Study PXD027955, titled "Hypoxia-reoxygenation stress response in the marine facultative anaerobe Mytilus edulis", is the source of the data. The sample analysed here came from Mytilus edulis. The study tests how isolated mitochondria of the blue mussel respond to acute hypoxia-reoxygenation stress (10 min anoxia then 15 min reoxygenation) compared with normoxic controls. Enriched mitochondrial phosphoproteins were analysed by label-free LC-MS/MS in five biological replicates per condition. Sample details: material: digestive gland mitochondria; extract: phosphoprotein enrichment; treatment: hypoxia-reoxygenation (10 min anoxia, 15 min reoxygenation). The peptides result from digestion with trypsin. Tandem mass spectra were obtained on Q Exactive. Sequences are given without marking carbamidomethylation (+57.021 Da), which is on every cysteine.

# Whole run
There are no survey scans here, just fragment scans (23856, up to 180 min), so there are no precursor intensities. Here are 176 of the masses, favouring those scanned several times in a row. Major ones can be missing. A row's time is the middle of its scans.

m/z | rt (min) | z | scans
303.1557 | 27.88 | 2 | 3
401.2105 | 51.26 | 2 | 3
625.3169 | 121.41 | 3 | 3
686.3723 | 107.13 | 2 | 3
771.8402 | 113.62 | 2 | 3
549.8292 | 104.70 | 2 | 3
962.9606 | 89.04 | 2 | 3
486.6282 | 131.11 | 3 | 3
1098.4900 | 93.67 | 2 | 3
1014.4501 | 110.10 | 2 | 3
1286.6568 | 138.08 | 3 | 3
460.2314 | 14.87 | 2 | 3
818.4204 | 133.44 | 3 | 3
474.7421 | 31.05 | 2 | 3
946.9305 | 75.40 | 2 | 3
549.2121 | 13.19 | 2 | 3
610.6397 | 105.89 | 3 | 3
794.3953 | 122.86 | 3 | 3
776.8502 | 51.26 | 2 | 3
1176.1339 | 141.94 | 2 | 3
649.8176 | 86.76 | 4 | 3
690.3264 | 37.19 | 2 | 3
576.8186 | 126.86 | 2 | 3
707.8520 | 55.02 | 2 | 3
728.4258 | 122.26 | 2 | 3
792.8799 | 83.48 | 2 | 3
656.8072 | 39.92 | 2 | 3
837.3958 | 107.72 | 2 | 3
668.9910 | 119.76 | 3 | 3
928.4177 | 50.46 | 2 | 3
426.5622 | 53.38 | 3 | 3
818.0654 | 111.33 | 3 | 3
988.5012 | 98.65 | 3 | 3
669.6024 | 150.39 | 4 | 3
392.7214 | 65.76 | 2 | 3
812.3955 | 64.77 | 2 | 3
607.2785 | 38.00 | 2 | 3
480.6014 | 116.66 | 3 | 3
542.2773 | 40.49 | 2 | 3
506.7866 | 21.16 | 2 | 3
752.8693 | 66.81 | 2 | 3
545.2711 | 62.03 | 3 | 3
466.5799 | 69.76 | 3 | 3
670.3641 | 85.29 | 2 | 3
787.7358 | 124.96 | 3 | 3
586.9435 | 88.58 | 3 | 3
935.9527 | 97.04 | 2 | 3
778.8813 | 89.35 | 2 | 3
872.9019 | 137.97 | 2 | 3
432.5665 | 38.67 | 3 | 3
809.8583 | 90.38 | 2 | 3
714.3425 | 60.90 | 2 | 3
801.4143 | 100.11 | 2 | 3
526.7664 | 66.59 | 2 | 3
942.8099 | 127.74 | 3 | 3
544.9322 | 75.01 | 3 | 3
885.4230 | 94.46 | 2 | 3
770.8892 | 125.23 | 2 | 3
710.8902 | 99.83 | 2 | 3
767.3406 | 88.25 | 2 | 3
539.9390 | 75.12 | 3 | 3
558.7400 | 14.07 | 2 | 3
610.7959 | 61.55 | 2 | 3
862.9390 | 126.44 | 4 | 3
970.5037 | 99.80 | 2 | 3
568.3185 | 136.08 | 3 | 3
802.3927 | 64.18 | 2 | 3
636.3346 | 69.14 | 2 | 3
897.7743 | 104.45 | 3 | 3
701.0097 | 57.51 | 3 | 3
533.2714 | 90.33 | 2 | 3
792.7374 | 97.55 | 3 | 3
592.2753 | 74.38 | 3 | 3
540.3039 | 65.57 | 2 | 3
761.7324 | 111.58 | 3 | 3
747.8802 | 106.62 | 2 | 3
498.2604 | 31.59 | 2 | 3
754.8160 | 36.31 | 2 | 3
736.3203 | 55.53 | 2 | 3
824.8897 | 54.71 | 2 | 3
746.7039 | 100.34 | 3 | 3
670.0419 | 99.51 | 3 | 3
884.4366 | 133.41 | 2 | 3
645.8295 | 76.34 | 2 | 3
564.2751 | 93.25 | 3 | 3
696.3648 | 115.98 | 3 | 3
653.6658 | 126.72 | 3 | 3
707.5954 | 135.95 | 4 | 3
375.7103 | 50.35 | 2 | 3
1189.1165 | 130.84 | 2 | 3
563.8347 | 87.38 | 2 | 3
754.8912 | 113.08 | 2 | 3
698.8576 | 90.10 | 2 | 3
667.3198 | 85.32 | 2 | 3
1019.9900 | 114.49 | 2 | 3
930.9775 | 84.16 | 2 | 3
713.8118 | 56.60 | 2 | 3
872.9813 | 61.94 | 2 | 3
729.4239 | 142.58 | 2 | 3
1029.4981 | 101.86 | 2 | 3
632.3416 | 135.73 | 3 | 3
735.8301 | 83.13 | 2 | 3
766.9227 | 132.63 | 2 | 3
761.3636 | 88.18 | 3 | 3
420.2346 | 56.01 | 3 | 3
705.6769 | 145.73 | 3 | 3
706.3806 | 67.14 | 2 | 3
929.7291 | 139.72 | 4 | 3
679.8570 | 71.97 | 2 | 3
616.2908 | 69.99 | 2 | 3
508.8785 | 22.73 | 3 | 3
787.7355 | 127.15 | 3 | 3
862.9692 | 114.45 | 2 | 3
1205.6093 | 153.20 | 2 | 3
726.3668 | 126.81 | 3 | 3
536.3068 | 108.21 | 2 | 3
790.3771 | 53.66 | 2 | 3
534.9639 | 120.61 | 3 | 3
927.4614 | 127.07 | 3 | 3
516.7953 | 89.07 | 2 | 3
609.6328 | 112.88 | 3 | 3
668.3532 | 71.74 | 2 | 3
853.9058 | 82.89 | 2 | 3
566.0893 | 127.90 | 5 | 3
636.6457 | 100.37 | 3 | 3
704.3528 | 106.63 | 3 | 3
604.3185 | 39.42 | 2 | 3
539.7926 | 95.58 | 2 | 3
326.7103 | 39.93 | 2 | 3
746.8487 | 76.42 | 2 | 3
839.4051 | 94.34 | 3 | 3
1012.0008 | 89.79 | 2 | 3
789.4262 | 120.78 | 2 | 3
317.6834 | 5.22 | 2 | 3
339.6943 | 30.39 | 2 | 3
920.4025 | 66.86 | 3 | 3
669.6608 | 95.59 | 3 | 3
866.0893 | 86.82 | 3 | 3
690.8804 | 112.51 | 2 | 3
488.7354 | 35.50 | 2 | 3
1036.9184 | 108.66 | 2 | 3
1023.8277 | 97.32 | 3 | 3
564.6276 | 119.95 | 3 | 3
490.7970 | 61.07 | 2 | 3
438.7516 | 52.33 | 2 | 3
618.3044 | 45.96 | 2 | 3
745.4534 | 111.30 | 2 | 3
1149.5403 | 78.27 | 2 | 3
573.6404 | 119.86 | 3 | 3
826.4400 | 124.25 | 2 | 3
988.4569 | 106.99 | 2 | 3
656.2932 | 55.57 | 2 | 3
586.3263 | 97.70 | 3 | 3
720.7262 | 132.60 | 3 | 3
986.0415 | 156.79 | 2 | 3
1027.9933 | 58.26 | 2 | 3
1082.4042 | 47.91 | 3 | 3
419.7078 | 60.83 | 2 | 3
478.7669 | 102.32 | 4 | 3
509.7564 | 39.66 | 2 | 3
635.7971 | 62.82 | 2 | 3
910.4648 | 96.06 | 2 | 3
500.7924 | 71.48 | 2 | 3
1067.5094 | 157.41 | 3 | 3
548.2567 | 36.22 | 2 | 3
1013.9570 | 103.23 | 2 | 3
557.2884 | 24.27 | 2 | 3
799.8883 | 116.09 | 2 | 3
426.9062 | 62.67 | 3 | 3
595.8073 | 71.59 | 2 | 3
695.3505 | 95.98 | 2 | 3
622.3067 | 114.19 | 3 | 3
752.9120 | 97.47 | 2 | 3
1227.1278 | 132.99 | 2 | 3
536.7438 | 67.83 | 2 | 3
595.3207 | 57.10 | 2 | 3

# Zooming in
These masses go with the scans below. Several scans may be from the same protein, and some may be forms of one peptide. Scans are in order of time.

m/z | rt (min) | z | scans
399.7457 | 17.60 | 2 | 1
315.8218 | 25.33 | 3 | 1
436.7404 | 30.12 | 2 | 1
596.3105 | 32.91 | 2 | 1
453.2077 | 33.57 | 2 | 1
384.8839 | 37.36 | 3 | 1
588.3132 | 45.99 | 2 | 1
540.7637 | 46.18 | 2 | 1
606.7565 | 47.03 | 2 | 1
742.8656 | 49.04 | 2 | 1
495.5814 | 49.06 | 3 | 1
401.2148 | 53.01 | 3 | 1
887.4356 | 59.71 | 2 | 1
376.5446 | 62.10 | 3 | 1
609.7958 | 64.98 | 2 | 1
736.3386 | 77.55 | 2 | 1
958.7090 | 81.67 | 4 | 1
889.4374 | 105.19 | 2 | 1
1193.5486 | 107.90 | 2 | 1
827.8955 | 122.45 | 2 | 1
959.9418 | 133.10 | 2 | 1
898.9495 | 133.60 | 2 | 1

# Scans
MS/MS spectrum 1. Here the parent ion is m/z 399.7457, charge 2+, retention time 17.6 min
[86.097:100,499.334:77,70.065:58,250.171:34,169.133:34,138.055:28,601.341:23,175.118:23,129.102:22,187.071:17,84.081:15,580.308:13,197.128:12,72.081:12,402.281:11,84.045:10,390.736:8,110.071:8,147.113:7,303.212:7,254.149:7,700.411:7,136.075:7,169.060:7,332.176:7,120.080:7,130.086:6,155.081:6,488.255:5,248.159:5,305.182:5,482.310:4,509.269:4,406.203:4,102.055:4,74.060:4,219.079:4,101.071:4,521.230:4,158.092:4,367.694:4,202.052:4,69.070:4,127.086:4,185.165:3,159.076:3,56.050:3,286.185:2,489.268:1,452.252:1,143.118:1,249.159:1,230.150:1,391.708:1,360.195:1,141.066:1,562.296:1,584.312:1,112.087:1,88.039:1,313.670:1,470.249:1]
Putative peptide: EGIPVKR, fair
Source protein: Glutathione peroxidase (MEDL_9180, A0A8S3QBY7), if the peptide is right
Annotated peaks: 70.065 = immonium P | 72.081 = immonium V | 84.045 = immonium E-H2O | 84.081 = immonium K-NH3 | 86.097 = immonium L/I | 102.055 = a1 | 112.087 = immonium R-NH3 | 158.092 = y1-NH3 | 159.076 = a2 | 169.060 = b2-H2O | 169.133 = PV-CO internal | 175.118 = y1 | 187.071 = b2 | 197.128 = PV internal | 250.171 = y4++ | 286.185 = y2-NH3 | 303.212 = y2 | 390.736 = p-H2O++ | 402.281 = y3 | 482.310 = y4-NH3 | 499.334 = y4

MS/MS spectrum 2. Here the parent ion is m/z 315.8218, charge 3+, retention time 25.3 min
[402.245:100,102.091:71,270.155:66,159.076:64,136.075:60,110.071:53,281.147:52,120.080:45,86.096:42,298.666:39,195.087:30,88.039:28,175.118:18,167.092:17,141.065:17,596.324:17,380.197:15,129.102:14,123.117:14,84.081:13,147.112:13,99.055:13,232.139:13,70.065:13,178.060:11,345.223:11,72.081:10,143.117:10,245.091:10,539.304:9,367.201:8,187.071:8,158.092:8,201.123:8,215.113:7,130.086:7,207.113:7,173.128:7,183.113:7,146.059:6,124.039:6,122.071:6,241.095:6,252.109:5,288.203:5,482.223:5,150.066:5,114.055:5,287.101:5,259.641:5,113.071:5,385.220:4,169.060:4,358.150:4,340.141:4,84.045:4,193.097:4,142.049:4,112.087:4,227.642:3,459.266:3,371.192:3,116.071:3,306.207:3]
Putative peptide: DAYGHGIGR, firm
Source protein: Failed axon connections-like protein (MEDL_21561, A0A8S3RD17)
Annotated peaks: 86.096 = immonium L/I | 88.039 = a1 | 110.071 = immonium H | 112.087 = immonium R-NH3 | 136.075 = immonium Y | 158.092 = y1-NH3 | 159.076 = a2 | 167.092 = GH-CO internal | 169.060 = b2-H2O | 175.118 = y1 | 187.071 = b2 | 195.087 = GH internal | 215.113 = y2-NH3 | 232.139 = y2 | 252.109 = GHG internal | 270.155 = y5++ | 298.666 = y6++ | 345.223 = y3 | 358.150 = YGH internal | 380.197 = y7++ | 385.220 = y4-NH3 | 402.245 = y4 | 539.304 = y5 | 596.324 = y6

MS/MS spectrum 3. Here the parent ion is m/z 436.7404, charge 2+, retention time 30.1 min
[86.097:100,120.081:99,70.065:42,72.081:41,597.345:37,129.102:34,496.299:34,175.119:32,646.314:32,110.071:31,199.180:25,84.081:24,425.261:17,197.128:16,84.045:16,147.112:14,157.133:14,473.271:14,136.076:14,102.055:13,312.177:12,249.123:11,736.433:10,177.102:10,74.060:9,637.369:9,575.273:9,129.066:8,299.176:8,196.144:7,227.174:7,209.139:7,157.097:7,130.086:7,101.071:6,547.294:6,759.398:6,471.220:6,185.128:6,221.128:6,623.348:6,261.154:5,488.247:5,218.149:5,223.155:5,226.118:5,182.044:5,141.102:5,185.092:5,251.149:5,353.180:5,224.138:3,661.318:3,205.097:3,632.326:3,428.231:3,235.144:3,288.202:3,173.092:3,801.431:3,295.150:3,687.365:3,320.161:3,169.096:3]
Putative peptide: AGFTALHR, firm
Source protein: Tyrosine-protein kinase (MEDL_33997, A0A8S3SQZ9)
Annotated peaks: 74.060 = immonium T | 86.097 = immonium L/I | 101.071 = a2 | 110.071 = immonium H | 120.081 = immonium F | 129.066 = b2 | 157.133 = AL-CO internal | 173.092 = TA internal | 175.119 = y1 | 177.102 = GF-CO internal | 185.128 = AL internal | 205.097 = GF internal | 221.128 = FT-CO internal | 223.155 = LH-CO internal | 249.123 = FT internal | 251.149 = LH internal | 295.150 = y2-NH3 | 299.176 = y5++ | 312.177 = y2 | 320.161 = FTA internal | 425.261 = y3 | 428.231 = p-NH3++ | 496.299 = y4 | 597.345 = y5 | 801.431 = y7

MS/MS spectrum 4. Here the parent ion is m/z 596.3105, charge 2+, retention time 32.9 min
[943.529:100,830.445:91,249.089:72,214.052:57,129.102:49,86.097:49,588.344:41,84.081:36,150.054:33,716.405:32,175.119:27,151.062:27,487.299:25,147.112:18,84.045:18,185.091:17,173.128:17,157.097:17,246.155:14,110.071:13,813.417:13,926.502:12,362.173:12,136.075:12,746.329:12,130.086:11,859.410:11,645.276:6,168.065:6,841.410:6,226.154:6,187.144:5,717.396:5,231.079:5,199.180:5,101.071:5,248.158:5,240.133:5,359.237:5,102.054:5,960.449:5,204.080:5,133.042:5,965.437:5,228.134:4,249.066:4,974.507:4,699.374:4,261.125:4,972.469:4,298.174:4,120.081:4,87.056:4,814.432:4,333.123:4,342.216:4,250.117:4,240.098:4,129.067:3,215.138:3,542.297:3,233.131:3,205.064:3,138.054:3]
Putative peptide: TM(ox)INQTGAIAR, firm
Source protein: HPGDS (MEDL_32333, A0A8S3SCN4)
Annotated peaks: 84.045 = immonium Q-NH3 | 86.097 = immonium L/I | 87.056 = immonium N | 101.071 = immonium Q | 129.067 = GA internal | 175.119 = y1 | 185.091 = b2-CH4SO | 228.134 = IN internal | 231.079 = b2-H2O | 233.131 = M(ox)I-CO internal | 246.155 = y2 | 249.089 = b2 | 261.125 = M(ox)I internal | 298.174 = b3-CH4SO | 342.216 = y3-NH3 | 359.237 = y3 | 362.173 = b3 | 487.299 = y5 | 588.344 = y6 | 699.374 = y7-NH3 | 716.405 = y7 | 813.417 = y8-NH3 | 830.445 = y8 | 926.502 = y9-NH3 | 943.529 = y9

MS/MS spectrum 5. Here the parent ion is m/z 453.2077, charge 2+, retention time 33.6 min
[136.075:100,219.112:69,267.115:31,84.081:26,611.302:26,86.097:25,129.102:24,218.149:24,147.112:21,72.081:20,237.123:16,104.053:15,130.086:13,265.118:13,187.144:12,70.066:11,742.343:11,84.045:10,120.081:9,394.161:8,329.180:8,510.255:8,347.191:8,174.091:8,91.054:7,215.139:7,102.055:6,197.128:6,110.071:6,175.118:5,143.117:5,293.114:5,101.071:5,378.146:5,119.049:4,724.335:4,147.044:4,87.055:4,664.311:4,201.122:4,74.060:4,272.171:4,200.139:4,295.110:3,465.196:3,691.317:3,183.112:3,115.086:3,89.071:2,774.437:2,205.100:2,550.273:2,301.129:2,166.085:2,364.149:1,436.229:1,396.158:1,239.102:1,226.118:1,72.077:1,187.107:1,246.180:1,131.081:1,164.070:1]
Putative peptide: YMTYEAK, firm
Source protein: SLC2A13 (MEDL_59135, A0A8S3UP25)
Annotated peaks: 74.060 = immonium T | 84.045 = immonium E-H2O | 84.081 = immonium K-NH3 | 102.055 = immonium E | 104.053 = immonium M | 129.102 = y1-H2O | 130.086 = y1-NH3 | 136.075 = immonium Y | 147.112 = y1 | 200.139 = y2-H2O | 201.122 = y2-NH3 | 218.149 = y2 | 237.123 = TY-CO internal | 265.118 = TY internal | 267.115 = a2 | 293.114 = YE internal | 295.110 = b2 | 329.180 = y3-H2O | 347.191 = y3 | 364.149 = YEA internal | 378.146 = b3-H2O | 394.161 = TYE internal | 396.158 = b3 | 465.196 = TYEA internal | 510.255 = y4 | 611.302 = y5 | 724.335 = y6-H2O | 742.343 = y6

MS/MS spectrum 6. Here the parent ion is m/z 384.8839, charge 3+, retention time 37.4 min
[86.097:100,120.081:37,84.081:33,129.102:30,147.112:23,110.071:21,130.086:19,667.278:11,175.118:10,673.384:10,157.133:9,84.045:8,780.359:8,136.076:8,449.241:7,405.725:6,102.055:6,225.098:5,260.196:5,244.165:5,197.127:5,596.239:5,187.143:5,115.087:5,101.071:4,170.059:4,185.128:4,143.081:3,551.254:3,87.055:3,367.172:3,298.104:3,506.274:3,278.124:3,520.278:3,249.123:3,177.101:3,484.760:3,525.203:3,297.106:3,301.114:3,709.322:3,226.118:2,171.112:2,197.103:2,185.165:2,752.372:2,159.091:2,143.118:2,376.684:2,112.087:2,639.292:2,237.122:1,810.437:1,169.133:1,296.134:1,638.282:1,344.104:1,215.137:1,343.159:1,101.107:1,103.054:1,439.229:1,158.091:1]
Putative peptide: LAASHANDLIK, firm
Source protein: ClpB (MEDL_38063, A0A8S3T2W4)
Annotated peaks: 84.081 = immonium K-NH3 | 86.097 = immonium L/I | 87.055 = immonium N | 101.107 = immonium K | 110.071 = immonium H | 115.087 = AA-CO internal | 129.102 = y1-H2O | 130.086 = y1-NH3 | 143.081 = AA internal | 147.112 = y1 | 157.133 = a2 | 185.128 = b2 | 187.143 = y3++ | 197.103 = SH-CO internal | 225.098 = SH internal | 260.196 = y2 | 278.124 = ASH-H2O internal | 296.134 = ASH internal | 301.114 = AND internal | 343.159 = NDL internal | 367.172 = AASH internal | 405.725 = y7++ | 449.241 = y8++ | 484.760 = y9++ | 520.278 = y10++ | 673.384 = y6 | 780.359 = b8 | 810.437 = y7

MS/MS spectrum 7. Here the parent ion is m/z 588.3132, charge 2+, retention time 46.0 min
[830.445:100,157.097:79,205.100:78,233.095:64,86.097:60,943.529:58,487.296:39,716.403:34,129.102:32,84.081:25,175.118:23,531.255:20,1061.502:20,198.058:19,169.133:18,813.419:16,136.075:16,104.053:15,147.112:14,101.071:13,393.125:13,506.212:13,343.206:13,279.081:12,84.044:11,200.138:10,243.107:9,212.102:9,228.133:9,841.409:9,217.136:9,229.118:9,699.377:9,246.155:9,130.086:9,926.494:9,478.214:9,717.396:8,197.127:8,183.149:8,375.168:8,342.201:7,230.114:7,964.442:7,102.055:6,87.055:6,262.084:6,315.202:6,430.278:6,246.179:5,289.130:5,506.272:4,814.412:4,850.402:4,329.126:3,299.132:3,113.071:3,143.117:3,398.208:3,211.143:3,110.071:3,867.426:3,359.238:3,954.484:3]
Against scan 4, the neutral mass is about 15.99 Da lighter. Recurring here: scan 4's y1, y2, y3, y5, y7, y8 and y9. Shifted by that mass: that scan's b2 to 233.095.
Putative peptide: TMINQTGAIAR, firm
Source protein: HPGDS (MEDL_32333, A0A8S3SCN4)
Annotated peaks: 84.044 = immonium Q-NH3 | 86.097 = immonium L/I | 87.055 = immonium N | 101.071 = immonium Q | 104.053 = immonium M | 175.118 = y1 | 200.138 = IN-CO internal | 205.100 = a2 | 212.102 = QT-H2O internal | 228.133 = IN internal | 230.114 = QT internal | 233.095 = b2 | 243.107 = NQ internal | 246.155 = y2 | 359.238 = y3 | 430.278 = y4 | 487.296 = y5 | 699.377 = y7-NH3 | 716.403 = y7 | 813.419 = y8-NH3 | 830.445 = y8 | 926.494 = y9-NH3 | 943.529 = y9
Likely interfering peptide: M(ox)MNIPVPNSQEACKK, charge 3, m/z 588.28; its peaks: 147.112 = y1 | 279.081 = b2 | 393.125 = b3 | 506.212 = b4 | 506.272 = y4 | 850.402 = y7 | 964.442 = y8 | 1061.502 = y9

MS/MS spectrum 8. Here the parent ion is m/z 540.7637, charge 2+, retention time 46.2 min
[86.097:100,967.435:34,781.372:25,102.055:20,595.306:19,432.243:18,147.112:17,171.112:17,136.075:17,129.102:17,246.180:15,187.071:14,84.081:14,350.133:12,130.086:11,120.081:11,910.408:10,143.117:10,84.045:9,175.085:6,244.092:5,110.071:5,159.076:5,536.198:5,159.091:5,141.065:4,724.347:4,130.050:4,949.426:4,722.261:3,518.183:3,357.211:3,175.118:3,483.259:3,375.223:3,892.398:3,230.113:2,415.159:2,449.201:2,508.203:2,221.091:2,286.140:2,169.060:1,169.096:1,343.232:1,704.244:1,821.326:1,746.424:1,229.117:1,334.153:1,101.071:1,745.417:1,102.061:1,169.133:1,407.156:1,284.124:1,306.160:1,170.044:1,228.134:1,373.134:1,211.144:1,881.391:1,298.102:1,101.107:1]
Putative peptide: LGEGEYGEVK, firm
Source protein: Tyrosine-protein kinase (MEDL_33997, A0A8S3SQZ9)
Annotated peaks: 84.045 = immonium E-H2O | 84.081 = immonium K-NH3 | 86.097 = immonium L/I | 101.107 = immonium K | 102.055 = immonium E | 129.102 = y1-H2O | 130.086 = y1-NH3 | 136.075 = immonium Y | 143.117 = a2 | 147.112 = y1 | 159.076 = GE-CO internal | 169.060 = GE-H2O internal | 171.112 = b2 | 187.071 = GE internal | 221.091 = YG internal | 229.117 = EV internal | 244.092 = GEG internal | 246.180 = y2 | 286.140 = GEV internal | 350.133 = GEY internal | 357.211 = y3-H2O | 373.134 = GEGE internal | 375.223 = y3 | 407.156 = GEYG internal | 432.243 = y4 | 449.201 = YGEV internal | 595.306 = y5 | 724.347 = y6 | 781.372 = y7 | 892.398 = y8-H2O | 910.408 = y8 | 949.426 = y9-H2O | 967.435 = y9

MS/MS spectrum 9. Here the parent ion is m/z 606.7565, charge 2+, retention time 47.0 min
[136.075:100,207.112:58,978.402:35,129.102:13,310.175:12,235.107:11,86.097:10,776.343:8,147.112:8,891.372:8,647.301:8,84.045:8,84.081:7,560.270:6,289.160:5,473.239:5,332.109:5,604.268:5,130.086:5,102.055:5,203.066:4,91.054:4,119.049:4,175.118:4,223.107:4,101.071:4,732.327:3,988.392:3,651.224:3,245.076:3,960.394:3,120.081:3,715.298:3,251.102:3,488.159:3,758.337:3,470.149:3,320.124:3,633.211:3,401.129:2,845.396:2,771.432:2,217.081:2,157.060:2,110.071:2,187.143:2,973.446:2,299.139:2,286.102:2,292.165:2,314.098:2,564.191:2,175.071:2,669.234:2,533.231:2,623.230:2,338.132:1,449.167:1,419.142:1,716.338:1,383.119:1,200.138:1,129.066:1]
Putative peptide: AYSDESSYYK, firm
Source protein: Tyrosine-protein kinase (MEDL_33997, A0A8S3SQZ9)
Annotated peaks: 84.045 = immonium E-H2O | 84.081 = immonium K-NH3 | 102.055 = immonium E | 129.102 = y1-H2O | 130.086 = y1-NH3 | 136.075 = immonium Y | 147.112 = y1 | 157.060 = SS-H2O internal | 175.071 = SS internal | 203.066 = SD internal | 207.112 = a2 | 217.081 = ES internal | 223.107 = YS-CO internal | 235.107 = b2 | 245.076 = DE internal | 251.102 = YS internal | 292.165 = y2-H2O | 310.175 = y2 | 314.098 = SDE-H2O internal | 320.124 = SSY-H2O internal | 332.109 = SDE internal | 338.132 = SSY internal | 419.142 = SDES internal | 473.239 = y3 | 560.270 = y4 | 647.301 = y5 | 758.337 = y6-H2O | 776.343 = y6 | 891.372 = y7 | 960.394 = y8-H2O | 978.402 = y8

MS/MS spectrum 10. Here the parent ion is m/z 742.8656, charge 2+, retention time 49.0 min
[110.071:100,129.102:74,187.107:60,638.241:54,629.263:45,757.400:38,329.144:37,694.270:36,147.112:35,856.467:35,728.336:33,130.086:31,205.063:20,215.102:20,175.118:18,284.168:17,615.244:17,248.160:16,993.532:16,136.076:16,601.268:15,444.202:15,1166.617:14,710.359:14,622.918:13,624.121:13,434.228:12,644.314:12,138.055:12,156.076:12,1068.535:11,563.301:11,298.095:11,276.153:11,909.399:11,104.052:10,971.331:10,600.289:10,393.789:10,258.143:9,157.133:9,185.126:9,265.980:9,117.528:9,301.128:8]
Putative peptide: DVNYHVITVCHK, firm
Source protein: Tyrosine-protein kinase (MEDL_33997, A0A8S3SQZ9)
Annotated peaks: 110.071 = immonium H | 129.102 = y1-H2O | 130.086 = y1-NH3 | 136.076 = immonium Y | 147.112 = y1 | 187.107 = a2 | 215.102 = b2 | 284.168 = y2 | 298.095 = CH internal | 301.128 = YH internal | 329.144 = b3 | 444.202 = y3 | 601.268 = a5 | 629.263 = b5 | 644.314 = y5 | 728.336 = b6 | 757.400 = y6 | 856.467 = y7 | 993.532 = y8

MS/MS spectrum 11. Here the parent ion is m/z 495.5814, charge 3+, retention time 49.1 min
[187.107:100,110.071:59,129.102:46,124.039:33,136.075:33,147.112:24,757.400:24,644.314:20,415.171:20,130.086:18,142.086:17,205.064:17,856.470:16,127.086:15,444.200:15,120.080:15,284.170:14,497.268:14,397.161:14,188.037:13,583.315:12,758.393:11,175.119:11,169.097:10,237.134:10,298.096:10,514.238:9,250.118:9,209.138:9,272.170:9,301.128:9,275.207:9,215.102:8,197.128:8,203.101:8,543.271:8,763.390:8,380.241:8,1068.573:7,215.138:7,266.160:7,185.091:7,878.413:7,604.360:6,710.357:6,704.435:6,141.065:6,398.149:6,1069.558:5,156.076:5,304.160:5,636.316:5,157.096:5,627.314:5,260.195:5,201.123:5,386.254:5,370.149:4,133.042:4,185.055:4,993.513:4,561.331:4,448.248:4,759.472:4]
Same neutral mass as scan 10, in a different charge state and at about the same time. The peaks in common include that scan's b2, y1, y2, y3, y5, y6, y7 and y8.
Putative peptide: DVNYHVITVCHK, firm
Source protein: Tyrosine-protein kinase (MEDL_33997, A0A8S3SQZ9)
Annotated peaks: 110.071 = immonium H | 129.102 = y1-H2O | 130.086 = y1-NH3 | 133.042 = immonium C(cam) | 136.075 = immonium Y | 147.112 = y1 | 187.107 = a2 | 197.128 = IT-H2O internal | 201.123 = TV internal | 209.138 = HV-CO internal | 215.102 = b2 | 215.138 = IT internal | 237.134 = HV internal | 266.160 = y2-H2O | 284.170 = y2 | 298.096 = CH internal | 301.128 = YH internal | 397.161 = VCH internal | 415.171 = NYH internal | 444.200 = y3 | 497.268 = y8++ | 514.238 = VNYH internal | 543.271 = y4 | 627.314 = y10-NH3++ | 644.314 = y5 | 757.400 = y6 | 856.470 = y7 | 993.513 = y8

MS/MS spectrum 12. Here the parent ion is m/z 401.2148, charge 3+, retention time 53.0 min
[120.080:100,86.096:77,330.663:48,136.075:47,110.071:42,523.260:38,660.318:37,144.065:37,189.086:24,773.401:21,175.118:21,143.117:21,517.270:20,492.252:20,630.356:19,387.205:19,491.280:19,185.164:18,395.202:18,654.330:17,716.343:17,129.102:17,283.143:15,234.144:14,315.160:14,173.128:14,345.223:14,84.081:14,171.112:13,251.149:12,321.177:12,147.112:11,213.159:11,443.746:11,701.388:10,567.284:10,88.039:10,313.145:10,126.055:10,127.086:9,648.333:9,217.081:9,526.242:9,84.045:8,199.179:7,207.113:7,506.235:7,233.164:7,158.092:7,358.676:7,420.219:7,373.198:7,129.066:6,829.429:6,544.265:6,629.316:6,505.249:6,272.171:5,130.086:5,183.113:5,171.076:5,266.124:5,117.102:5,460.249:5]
Putative peptide: DTVILHQYGR, firm
Source protein: Failed axon connections-like protein (MEDL_21561, A0A8S3RD17)
Annotated peaks: 84.045 = immonium Q-NH3 | 86.096 = immonium L/I | 88.039 = a1 | 110.071 = immonium H | 136.075 = immonium Y | 158.092 = y1-NH3 | 175.118 = y1 | 185.164 = VI-CO internal | 189.086 = a2 | 213.159 = VI internal | 217.081 = b2 | 251.149 = LH internal | 266.124 = HQ internal | 330.663 = y5++ | 387.205 = y6++ | 395.202 = y3 | 443.746 = y7++ | 505.249 = y4-H2O | 506.235 = y4-NH3 | 523.260 = y4 | 660.318 = y5 | 773.401 = y6

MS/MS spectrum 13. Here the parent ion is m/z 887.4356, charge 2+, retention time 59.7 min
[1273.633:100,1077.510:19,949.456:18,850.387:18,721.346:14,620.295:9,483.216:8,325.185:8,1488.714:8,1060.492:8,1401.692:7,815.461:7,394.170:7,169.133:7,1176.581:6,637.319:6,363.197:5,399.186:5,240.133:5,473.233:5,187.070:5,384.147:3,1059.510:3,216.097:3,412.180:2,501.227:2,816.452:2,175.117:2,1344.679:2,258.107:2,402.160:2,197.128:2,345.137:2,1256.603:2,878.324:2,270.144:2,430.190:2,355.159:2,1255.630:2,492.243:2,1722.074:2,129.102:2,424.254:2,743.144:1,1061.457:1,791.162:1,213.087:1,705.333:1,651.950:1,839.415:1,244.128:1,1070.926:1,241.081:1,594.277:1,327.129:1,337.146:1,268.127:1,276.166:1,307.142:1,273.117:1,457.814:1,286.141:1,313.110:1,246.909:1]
Putative peptide: EGVSGAPVQVETGAESTR, firm
Source protein: C2 domain-containing protein (MEDL_63189, A0A8S3V1I7)
Annotated peaks: 169.133 = PV-CO internal | 175.117 = y1 | 187.070 = b2 | 197.128 = PV internal | 216.097 = SGA internal | 244.128 = GVS internal | 258.107 = GAE internal | 268.127 = b3-H2O | 276.166 = y2 | 286.141 = b3 | 325.185 = PVQ internal | 345.137 = GAES internal | 355.159 = b4-H2O | 363.197 = y3 | 412.180 = b5-H2O | 424.254 = PVQV internal | 430.190 = b5 | 473.233 = a6 | 483.216 = b6-H2O | 492.243 = y4 | 501.227 = b6 | 620.295 = y6 | 637.319 = y12++ | 721.346 = y7 | 850.387 = y8 | 949.456 = y9 | 1059.510 = y10-H2O | 1060.492 = y10-NH3 | 1077.510 = y10 | 1176.581 = y11 | 1255.630 = y12-H2O | 1256.603 = y12-NH3 | 1273.633 = y12 | 1344.679 = y13 | 1401.692 = y14 | 1488.714 = y15

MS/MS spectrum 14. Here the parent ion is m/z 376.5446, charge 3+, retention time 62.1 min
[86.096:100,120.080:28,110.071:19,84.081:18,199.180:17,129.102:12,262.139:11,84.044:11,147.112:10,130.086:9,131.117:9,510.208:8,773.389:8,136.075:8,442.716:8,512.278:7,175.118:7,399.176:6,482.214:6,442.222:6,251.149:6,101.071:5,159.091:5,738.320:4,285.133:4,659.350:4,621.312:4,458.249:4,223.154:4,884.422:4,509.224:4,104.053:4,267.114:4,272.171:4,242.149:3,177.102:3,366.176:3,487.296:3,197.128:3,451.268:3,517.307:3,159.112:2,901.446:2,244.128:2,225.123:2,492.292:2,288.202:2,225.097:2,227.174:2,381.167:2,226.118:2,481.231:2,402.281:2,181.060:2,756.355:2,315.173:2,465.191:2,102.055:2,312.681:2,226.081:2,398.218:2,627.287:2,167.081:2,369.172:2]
Putative peptide: LLQNFHIDK, firm
Source protein: Tyrosine-protein kinase (MEDL_33997, A0A8S3SQZ9)
Annotated peaks: 84.044 = immonium Q-NH3 | 84.081 = immonium K-NH3 | 86.096 = immonium L/I | 101.071 = immonium Q | 110.071 = immonium H | 120.080 = immonium F | 129.102 = y1-H2O | 130.086 = y1-NH3 | 147.112 = y1 | 199.180 = a2 | 223.154 = HI-CO internal | 227.174 = b2 | 242.149 = LQ internal | 244.128 = y2-H2O | 251.149 = HI internal | 262.139 = y2 | 285.133 = FH internal | 366.176 = HID internal | 398.218 = FHI internal | 399.176 = NFH internal | 442.222 = y7-H2O++ | 442.716 = y7-NH3++ | 451.268 = b4-H2O | 512.278 = y4 | 659.350 = y5 | 773.389 = y6 | 884.422 = y7-NH3 | 901.446 = y7

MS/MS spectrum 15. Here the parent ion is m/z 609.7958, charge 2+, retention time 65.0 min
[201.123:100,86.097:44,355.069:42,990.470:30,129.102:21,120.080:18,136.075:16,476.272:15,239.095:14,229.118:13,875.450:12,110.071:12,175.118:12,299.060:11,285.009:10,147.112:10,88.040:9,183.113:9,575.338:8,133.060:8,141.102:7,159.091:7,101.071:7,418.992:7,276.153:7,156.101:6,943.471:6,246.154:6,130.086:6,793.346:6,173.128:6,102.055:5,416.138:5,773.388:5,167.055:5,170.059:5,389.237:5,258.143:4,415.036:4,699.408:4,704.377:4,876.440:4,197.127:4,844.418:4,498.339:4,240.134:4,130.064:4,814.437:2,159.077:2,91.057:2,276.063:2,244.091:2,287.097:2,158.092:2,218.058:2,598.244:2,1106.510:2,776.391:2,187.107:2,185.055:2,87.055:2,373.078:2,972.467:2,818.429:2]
Putative peptide: DIDGNEVSLEK, firm
Source protein: Glutathione peroxidase (MEDL_9180, A0A8S3QBY7)
Annotated peaks: 86.097 = immonium L/I | 87.055 = immonium N | 88.040 = a1 | 102.055 = immonium E | 129.102 = y1-H2O | 130.086 = y1-NH3 | 147.112 = y1 | 187.107 = VS internal | 201.123 = a2 | 229.118 = b2 | 244.091 = NE internal | 258.143 = y2-H2O | 276.153 = y2 | 287.097 = DGN internal | 389.237 = y3 | 416.138 = DGNE internal | 476.272 = y4 | 575.338 = y5 | 704.377 = y6 | 818.429 = y7 | 875.450 = y8 | 972.467 = y9-H2O | 990.470 = y9

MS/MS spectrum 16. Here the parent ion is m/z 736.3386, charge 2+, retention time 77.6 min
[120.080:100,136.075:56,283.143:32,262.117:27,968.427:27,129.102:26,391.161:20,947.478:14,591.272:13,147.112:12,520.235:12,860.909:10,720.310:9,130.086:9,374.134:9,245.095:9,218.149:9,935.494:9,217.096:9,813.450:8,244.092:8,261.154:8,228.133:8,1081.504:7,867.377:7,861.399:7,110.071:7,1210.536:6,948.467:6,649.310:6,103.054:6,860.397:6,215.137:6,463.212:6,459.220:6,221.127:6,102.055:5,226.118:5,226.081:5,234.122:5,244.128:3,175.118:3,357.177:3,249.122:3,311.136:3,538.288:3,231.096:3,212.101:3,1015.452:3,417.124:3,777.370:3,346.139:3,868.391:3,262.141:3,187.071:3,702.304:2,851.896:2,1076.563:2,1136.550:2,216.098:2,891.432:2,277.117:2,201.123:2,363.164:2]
Putative peptide: FNEITFEAGSDNK, firm
Source protein: C2 domain-containing protein (MEDL_63189, A0A8S3V1I7)
Annotated peaks: 102.055 = immonium E | 120.080 = immonium F | 129.102 = y1-H2O | 130.086 = y1-NH3 | 147.112 = y1 | 215.137 = IT internal | 216.098 = AGS internal | 221.127 = TF-CO internal | 226.081 = NE-H2O internal | 234.122 = a2 | 244.092 = NE internal | 244.128 = y2-NH3 | 245.095 = b2-NH3 | 249.122 = TF internal | 261.154 = y2 | 262.117 = b2 | 277.117 = FE internal | 357.177 = NEI internal | 363.164 = a3 | 374.134 = b3-NH3 | 391.161 = b3 | 463.212 = y4 | 520.235 = y5 | 591.272 = y6 | 702.304 = y7-H2O | 720.310 = y7 | 867.377 = y8 | 968.427 = y9 | 1081.504 = y10 | 1210.536 = y11

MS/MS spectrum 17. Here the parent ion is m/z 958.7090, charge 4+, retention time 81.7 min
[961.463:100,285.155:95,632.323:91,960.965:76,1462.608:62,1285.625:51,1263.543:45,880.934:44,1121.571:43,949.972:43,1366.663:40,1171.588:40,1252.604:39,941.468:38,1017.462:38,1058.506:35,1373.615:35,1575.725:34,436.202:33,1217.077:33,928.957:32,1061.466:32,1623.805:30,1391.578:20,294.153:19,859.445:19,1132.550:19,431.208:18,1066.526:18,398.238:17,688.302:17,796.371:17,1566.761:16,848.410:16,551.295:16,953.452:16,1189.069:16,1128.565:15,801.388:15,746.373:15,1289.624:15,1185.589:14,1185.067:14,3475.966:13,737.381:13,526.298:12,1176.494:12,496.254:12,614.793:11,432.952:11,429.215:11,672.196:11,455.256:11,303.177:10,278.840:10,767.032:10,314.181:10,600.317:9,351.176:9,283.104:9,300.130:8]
Putative peptide: unassigned

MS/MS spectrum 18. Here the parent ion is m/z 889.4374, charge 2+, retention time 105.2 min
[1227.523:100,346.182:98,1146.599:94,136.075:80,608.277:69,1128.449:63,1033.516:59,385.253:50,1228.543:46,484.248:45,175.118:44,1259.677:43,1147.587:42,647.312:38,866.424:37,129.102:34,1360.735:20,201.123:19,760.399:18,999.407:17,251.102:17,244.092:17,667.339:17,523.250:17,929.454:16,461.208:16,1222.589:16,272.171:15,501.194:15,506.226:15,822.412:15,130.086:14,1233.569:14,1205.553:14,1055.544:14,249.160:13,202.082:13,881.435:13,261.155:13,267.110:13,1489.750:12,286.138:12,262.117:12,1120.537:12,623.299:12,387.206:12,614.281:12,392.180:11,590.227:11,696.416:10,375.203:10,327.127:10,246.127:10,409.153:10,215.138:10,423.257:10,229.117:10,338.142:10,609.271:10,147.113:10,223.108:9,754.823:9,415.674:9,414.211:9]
Putative peptide: SSNETILCLLYHEAK, good
Source protein: ABCG8 (MEDL_32609, A0A8S3SLC7)
Annotated peaks: 129.102 = y1-H2O | 130.086 = y1-NH3 | 136.075 = immonium Y | 147.113 = y1 | 201.123 = y2-NH3 | 387.206 = ILC internal | 414.211 = LYH internal | 484.248 = y4 | 501.194 = b5-H2O | 614.281 = b6-H2O | 647.312 = y5 | 760.399 = y6 | 1033.516 = y8 | 1146.599 = y9 | 1259.677 = y10 | 1360.735 = y11 | 1489.750 = y12

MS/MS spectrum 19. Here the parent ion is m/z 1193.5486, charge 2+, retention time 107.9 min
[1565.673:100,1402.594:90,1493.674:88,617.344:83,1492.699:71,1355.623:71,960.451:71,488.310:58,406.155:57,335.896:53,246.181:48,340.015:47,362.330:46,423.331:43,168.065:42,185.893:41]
Putative peptide: TSWGSTCLHDAANYGFEEIVK picked at isotope +1, good
Source protein: Tyrosine-protein kinase (MEDL_33997, A0A8S3SQZ9)
Annotated peaks: 246.181 = y2 | 488.310 = y4 | 617.344 = y5 | 1355.623 = y12 | 1492.699 = y13

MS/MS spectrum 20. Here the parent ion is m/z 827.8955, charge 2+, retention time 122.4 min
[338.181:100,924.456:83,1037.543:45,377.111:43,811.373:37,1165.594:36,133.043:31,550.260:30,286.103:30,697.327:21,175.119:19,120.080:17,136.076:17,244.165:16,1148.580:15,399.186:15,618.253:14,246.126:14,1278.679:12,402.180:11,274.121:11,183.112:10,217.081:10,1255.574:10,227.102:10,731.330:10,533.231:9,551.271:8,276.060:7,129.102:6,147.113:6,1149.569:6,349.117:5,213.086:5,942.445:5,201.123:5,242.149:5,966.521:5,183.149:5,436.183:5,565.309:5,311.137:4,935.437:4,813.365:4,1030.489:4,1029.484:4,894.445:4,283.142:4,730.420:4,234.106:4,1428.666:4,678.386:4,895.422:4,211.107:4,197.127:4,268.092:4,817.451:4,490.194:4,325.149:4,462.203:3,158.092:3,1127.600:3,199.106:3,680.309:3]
Putative peptide: TDCLQILNFPDYR, firm
Source protein: Tyrosine-protein kinase (MEDL_33997, A0A8S3SQZ9)
Annotated peaks: 120.080 = immonium F | 133.043 = immonium C(cam) | 136.076 = immonium Y | 158.092 = y1-NH3 | 175.119 = y1 | 213.086 = PD internal | 217.081 = b2 | 242.149 = LQ internal | 246.126 = CL-CO internal | 274.121 = CL internal | 338.181 = y2 | 349.117 = a3 | 377.111 = b3 | 402.180 = CLQ internal | 436.183 = y3-NH3 | 462.203 = a4 | 490.194 = b4 | 533.231 = y4-NH3 | 550.260 = y4 | 618.253 = b5 | 680.309 = y5-NH3 | 697.327 = y5 | 731.330 = b6 | 811.373 = y6 | 924.456 = y7 | 1037.543 = y8 | 1148.580 = y9-NH3 | 1165.594 = y9 | 1278.679 = y10

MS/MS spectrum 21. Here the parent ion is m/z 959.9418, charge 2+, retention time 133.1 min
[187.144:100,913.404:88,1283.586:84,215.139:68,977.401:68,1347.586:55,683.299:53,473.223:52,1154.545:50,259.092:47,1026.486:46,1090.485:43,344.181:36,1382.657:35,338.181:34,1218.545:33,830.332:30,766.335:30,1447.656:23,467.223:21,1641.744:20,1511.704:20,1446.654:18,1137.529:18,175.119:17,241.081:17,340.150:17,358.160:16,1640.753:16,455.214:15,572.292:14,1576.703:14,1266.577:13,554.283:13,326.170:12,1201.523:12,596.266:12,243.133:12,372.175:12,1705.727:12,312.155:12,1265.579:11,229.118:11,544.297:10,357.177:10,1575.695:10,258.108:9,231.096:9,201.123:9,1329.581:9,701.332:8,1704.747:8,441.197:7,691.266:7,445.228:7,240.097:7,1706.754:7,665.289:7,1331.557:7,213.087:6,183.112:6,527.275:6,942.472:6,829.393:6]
Putative peptide: TLEEVEQLFM(ox)SEEYR, firm
Source protein: SLC2A13 (MEDL_59135, A0A8S3UP25)
Annotated peaks: 175.119 = y1 | 187.144 = a2 | 201.123 = EV-CO internal | 215.139 = b2 | 229.118 = EV internal | 231.096 = EE-CO internal | 240.097 = EQ-H2O internal | 241.081 = EE-H2O internal | 243.133 = LE internal | 258.108 = EQ internal | 259.092 = EE internal | 326.170 = b3-H2O | 338.181 = y2 | 340.150 = EEV-H2O internal | 344.181 = b3 | 357.177 = VEQ internal | 358.160 = EEV internal | 372.175 = LEE internal | 445.228 = a4 | 455.214 = b4-H2O | 467.223 = y3 | 473.223 = b4 | 544.297 = a5 | 554.283 = b5-H2O | 572.292 = b5 | 596.266 = y4 | 665.289 = y5-H2O | 683.299 = y5 | 701.332 = b6 | 766.335 = y6-CH4SO | 829.393 = b7 | 830.332 = y6 | 913.404 = y7-CH4SO | 942.472 = b8 | 977.401 = y7 | 1026.486 = y8-CH4SO | 1090.485 = y8 | 1154.545 = y9-CH4SO | 1201.523 = y9-NH3 | 1218.545 = y9 | 1283.586 = y10-CH4SO | 1329.581 = y10-H2O | 1347.586 = y10 | 1382.657 = y11-CH4SO | 1446.654 = y11 | 1447.656 = y11 isotope | 1511.704 = y12-CH4SO | 1575.695 = y12 | 1576.703 = y12 isotope | 1704.747 = y13

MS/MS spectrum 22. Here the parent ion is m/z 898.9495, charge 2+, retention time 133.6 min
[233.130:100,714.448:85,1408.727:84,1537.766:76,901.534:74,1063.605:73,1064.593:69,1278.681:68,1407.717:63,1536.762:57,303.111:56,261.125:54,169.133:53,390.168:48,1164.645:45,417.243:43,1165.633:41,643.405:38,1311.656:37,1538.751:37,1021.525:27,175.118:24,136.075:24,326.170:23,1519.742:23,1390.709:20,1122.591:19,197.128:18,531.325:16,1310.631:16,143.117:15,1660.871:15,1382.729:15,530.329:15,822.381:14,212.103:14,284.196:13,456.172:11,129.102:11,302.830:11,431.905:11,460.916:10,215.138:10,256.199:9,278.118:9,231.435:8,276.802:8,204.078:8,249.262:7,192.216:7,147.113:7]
Putative peptide: M(ox)LEENTYWALLLER, firm
Source protein: Failed axon connections-like protein (MEDL_21561, A0A8S3RD17)
Annotated peaks: 136.075 = immonium Y | 175.118 = y1 | 197.128 = b2-CH4SO | 233.130 = a2 | 261.125 = b2 | 326.170 = b3-CH4SO | 390.168 = b3 | 417.243 = y3 | 530.329 = y4 | 643.405 = y5 | 714.448 = y6 | 1164.645 = y9 | 1278.681 = y10 | 1390.709 = y11-NH3 | 1407.717 = y11 | 1408.727 = y11 isotope | 1519.742 = y12-NH3 | 1536.762 = y12 | 1537.766 = y12 isotope

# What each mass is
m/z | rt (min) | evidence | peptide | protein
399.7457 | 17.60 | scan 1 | EGIPVKR (uncertain) | Glutathione peroxidase (A0A8S3QBY7), if the peptide is right
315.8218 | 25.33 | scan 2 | DAYGHGIGR | Failed axon connections-like protein (A0A8S3RD17)
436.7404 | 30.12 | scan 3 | AGFTALHR | Tyrosine-protein kinase (A0A8S3SQZ9)
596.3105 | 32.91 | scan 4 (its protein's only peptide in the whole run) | TM(ox)INQTGAIAR | HPGDS (A0A8S3SCN4) (rests on one peptide)
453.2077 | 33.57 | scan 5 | YMTYEAK | SLC2A13 (A0A8S3UP25)
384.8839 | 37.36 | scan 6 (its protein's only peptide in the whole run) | LAASHANDLIK | ClpB (A0A8S3T2W4) (rests on one peptide)
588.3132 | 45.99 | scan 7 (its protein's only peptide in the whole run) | TMINQTGAIAR | HPGDS (A0A8S3SCN4) (rests on one peptide)
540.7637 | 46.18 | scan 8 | LGEGEYGEVK | Tyrosine-protein kinase (A0A8S3SQZ9)
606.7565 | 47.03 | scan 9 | AYSDESSYYK | Tyrosine-protein kinase (A0A8S3SQZ9)
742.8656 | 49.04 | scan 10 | DVNYHVITVCHK | Tyrosine-protein kinase (A0A8S3SQZ9)
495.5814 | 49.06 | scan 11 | DVNYHVITVCHK | Tyrosine-protein kinase (A0A8S3SQZ9)
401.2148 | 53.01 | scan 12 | DTVILHQYGR | Failed axon connections-like protein (A0A8S3RD17)
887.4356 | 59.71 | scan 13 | EGVSGAPVQVETGAESTR | C2 domain-containing protein (A0A8S3V1I7)
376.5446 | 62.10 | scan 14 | LLQNFHIDK | Tyrosine-protein kinase (A0A8S3SQZ9)
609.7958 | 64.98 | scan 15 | DIDGNEVSLEK | Glutathione peroxidase (A0A8S3QBY7)
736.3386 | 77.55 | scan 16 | FNEITFEAGSDNK | C2 domain-containing protein (A0A8S3V1I7)
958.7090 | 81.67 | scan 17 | not assigned | -
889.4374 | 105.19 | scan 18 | SSNETILCLLYHEAK | ABCG8 (A0A8S3SLC7)
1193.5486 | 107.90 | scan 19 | TSWGSTCLHDAANYGFEEIVK picked at isotope +1 | Tyrosine-protein kinase (A0A8S3SQZ9)
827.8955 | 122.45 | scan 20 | TDCLQILNFPDYR | Tyrosine-protein kinase (A0A8S3SQZ9)
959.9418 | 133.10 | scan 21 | TLEEVEQLFM(ox)SEEYR | SLC2A13 (A0A8S3UP25)
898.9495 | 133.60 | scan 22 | M(ox)LEENTYWALLLER | Failed axon connections-like protein (A0A8S3RD17)

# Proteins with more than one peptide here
- Scans 2, 12 and 22: 3 peptides of Failed axon connections-like protein (MEDL_21561, A0A8S3RD17). These scans cover residues 46-55, 140-153 and 183-191 of its 285 residues.
- Scans 3, 8, 9, 10, 11, 14, 19 and 20: 7 peptides of Tyrosine-protein kinase (MEDL_33997, A0A8S3SQZ9). These scans cover residues 25-33, 192-212, 227-234, 309-321, 362-373, 528-537 and 676-685 of its 809 residues.
- Scans 5 and 21: 2 peptides of SLC2A13 (MEDL_59135, A0A8S3UP25). These scans cover residues 225-239 and 245-251 of its 261 residues.
- Scans 13 and 16: 2 peptides of C2 domain-containing protein (MEDL_63189, A0A8S3V1I7). These scans cover residues 79-96 and 150-162 of its 990 residues.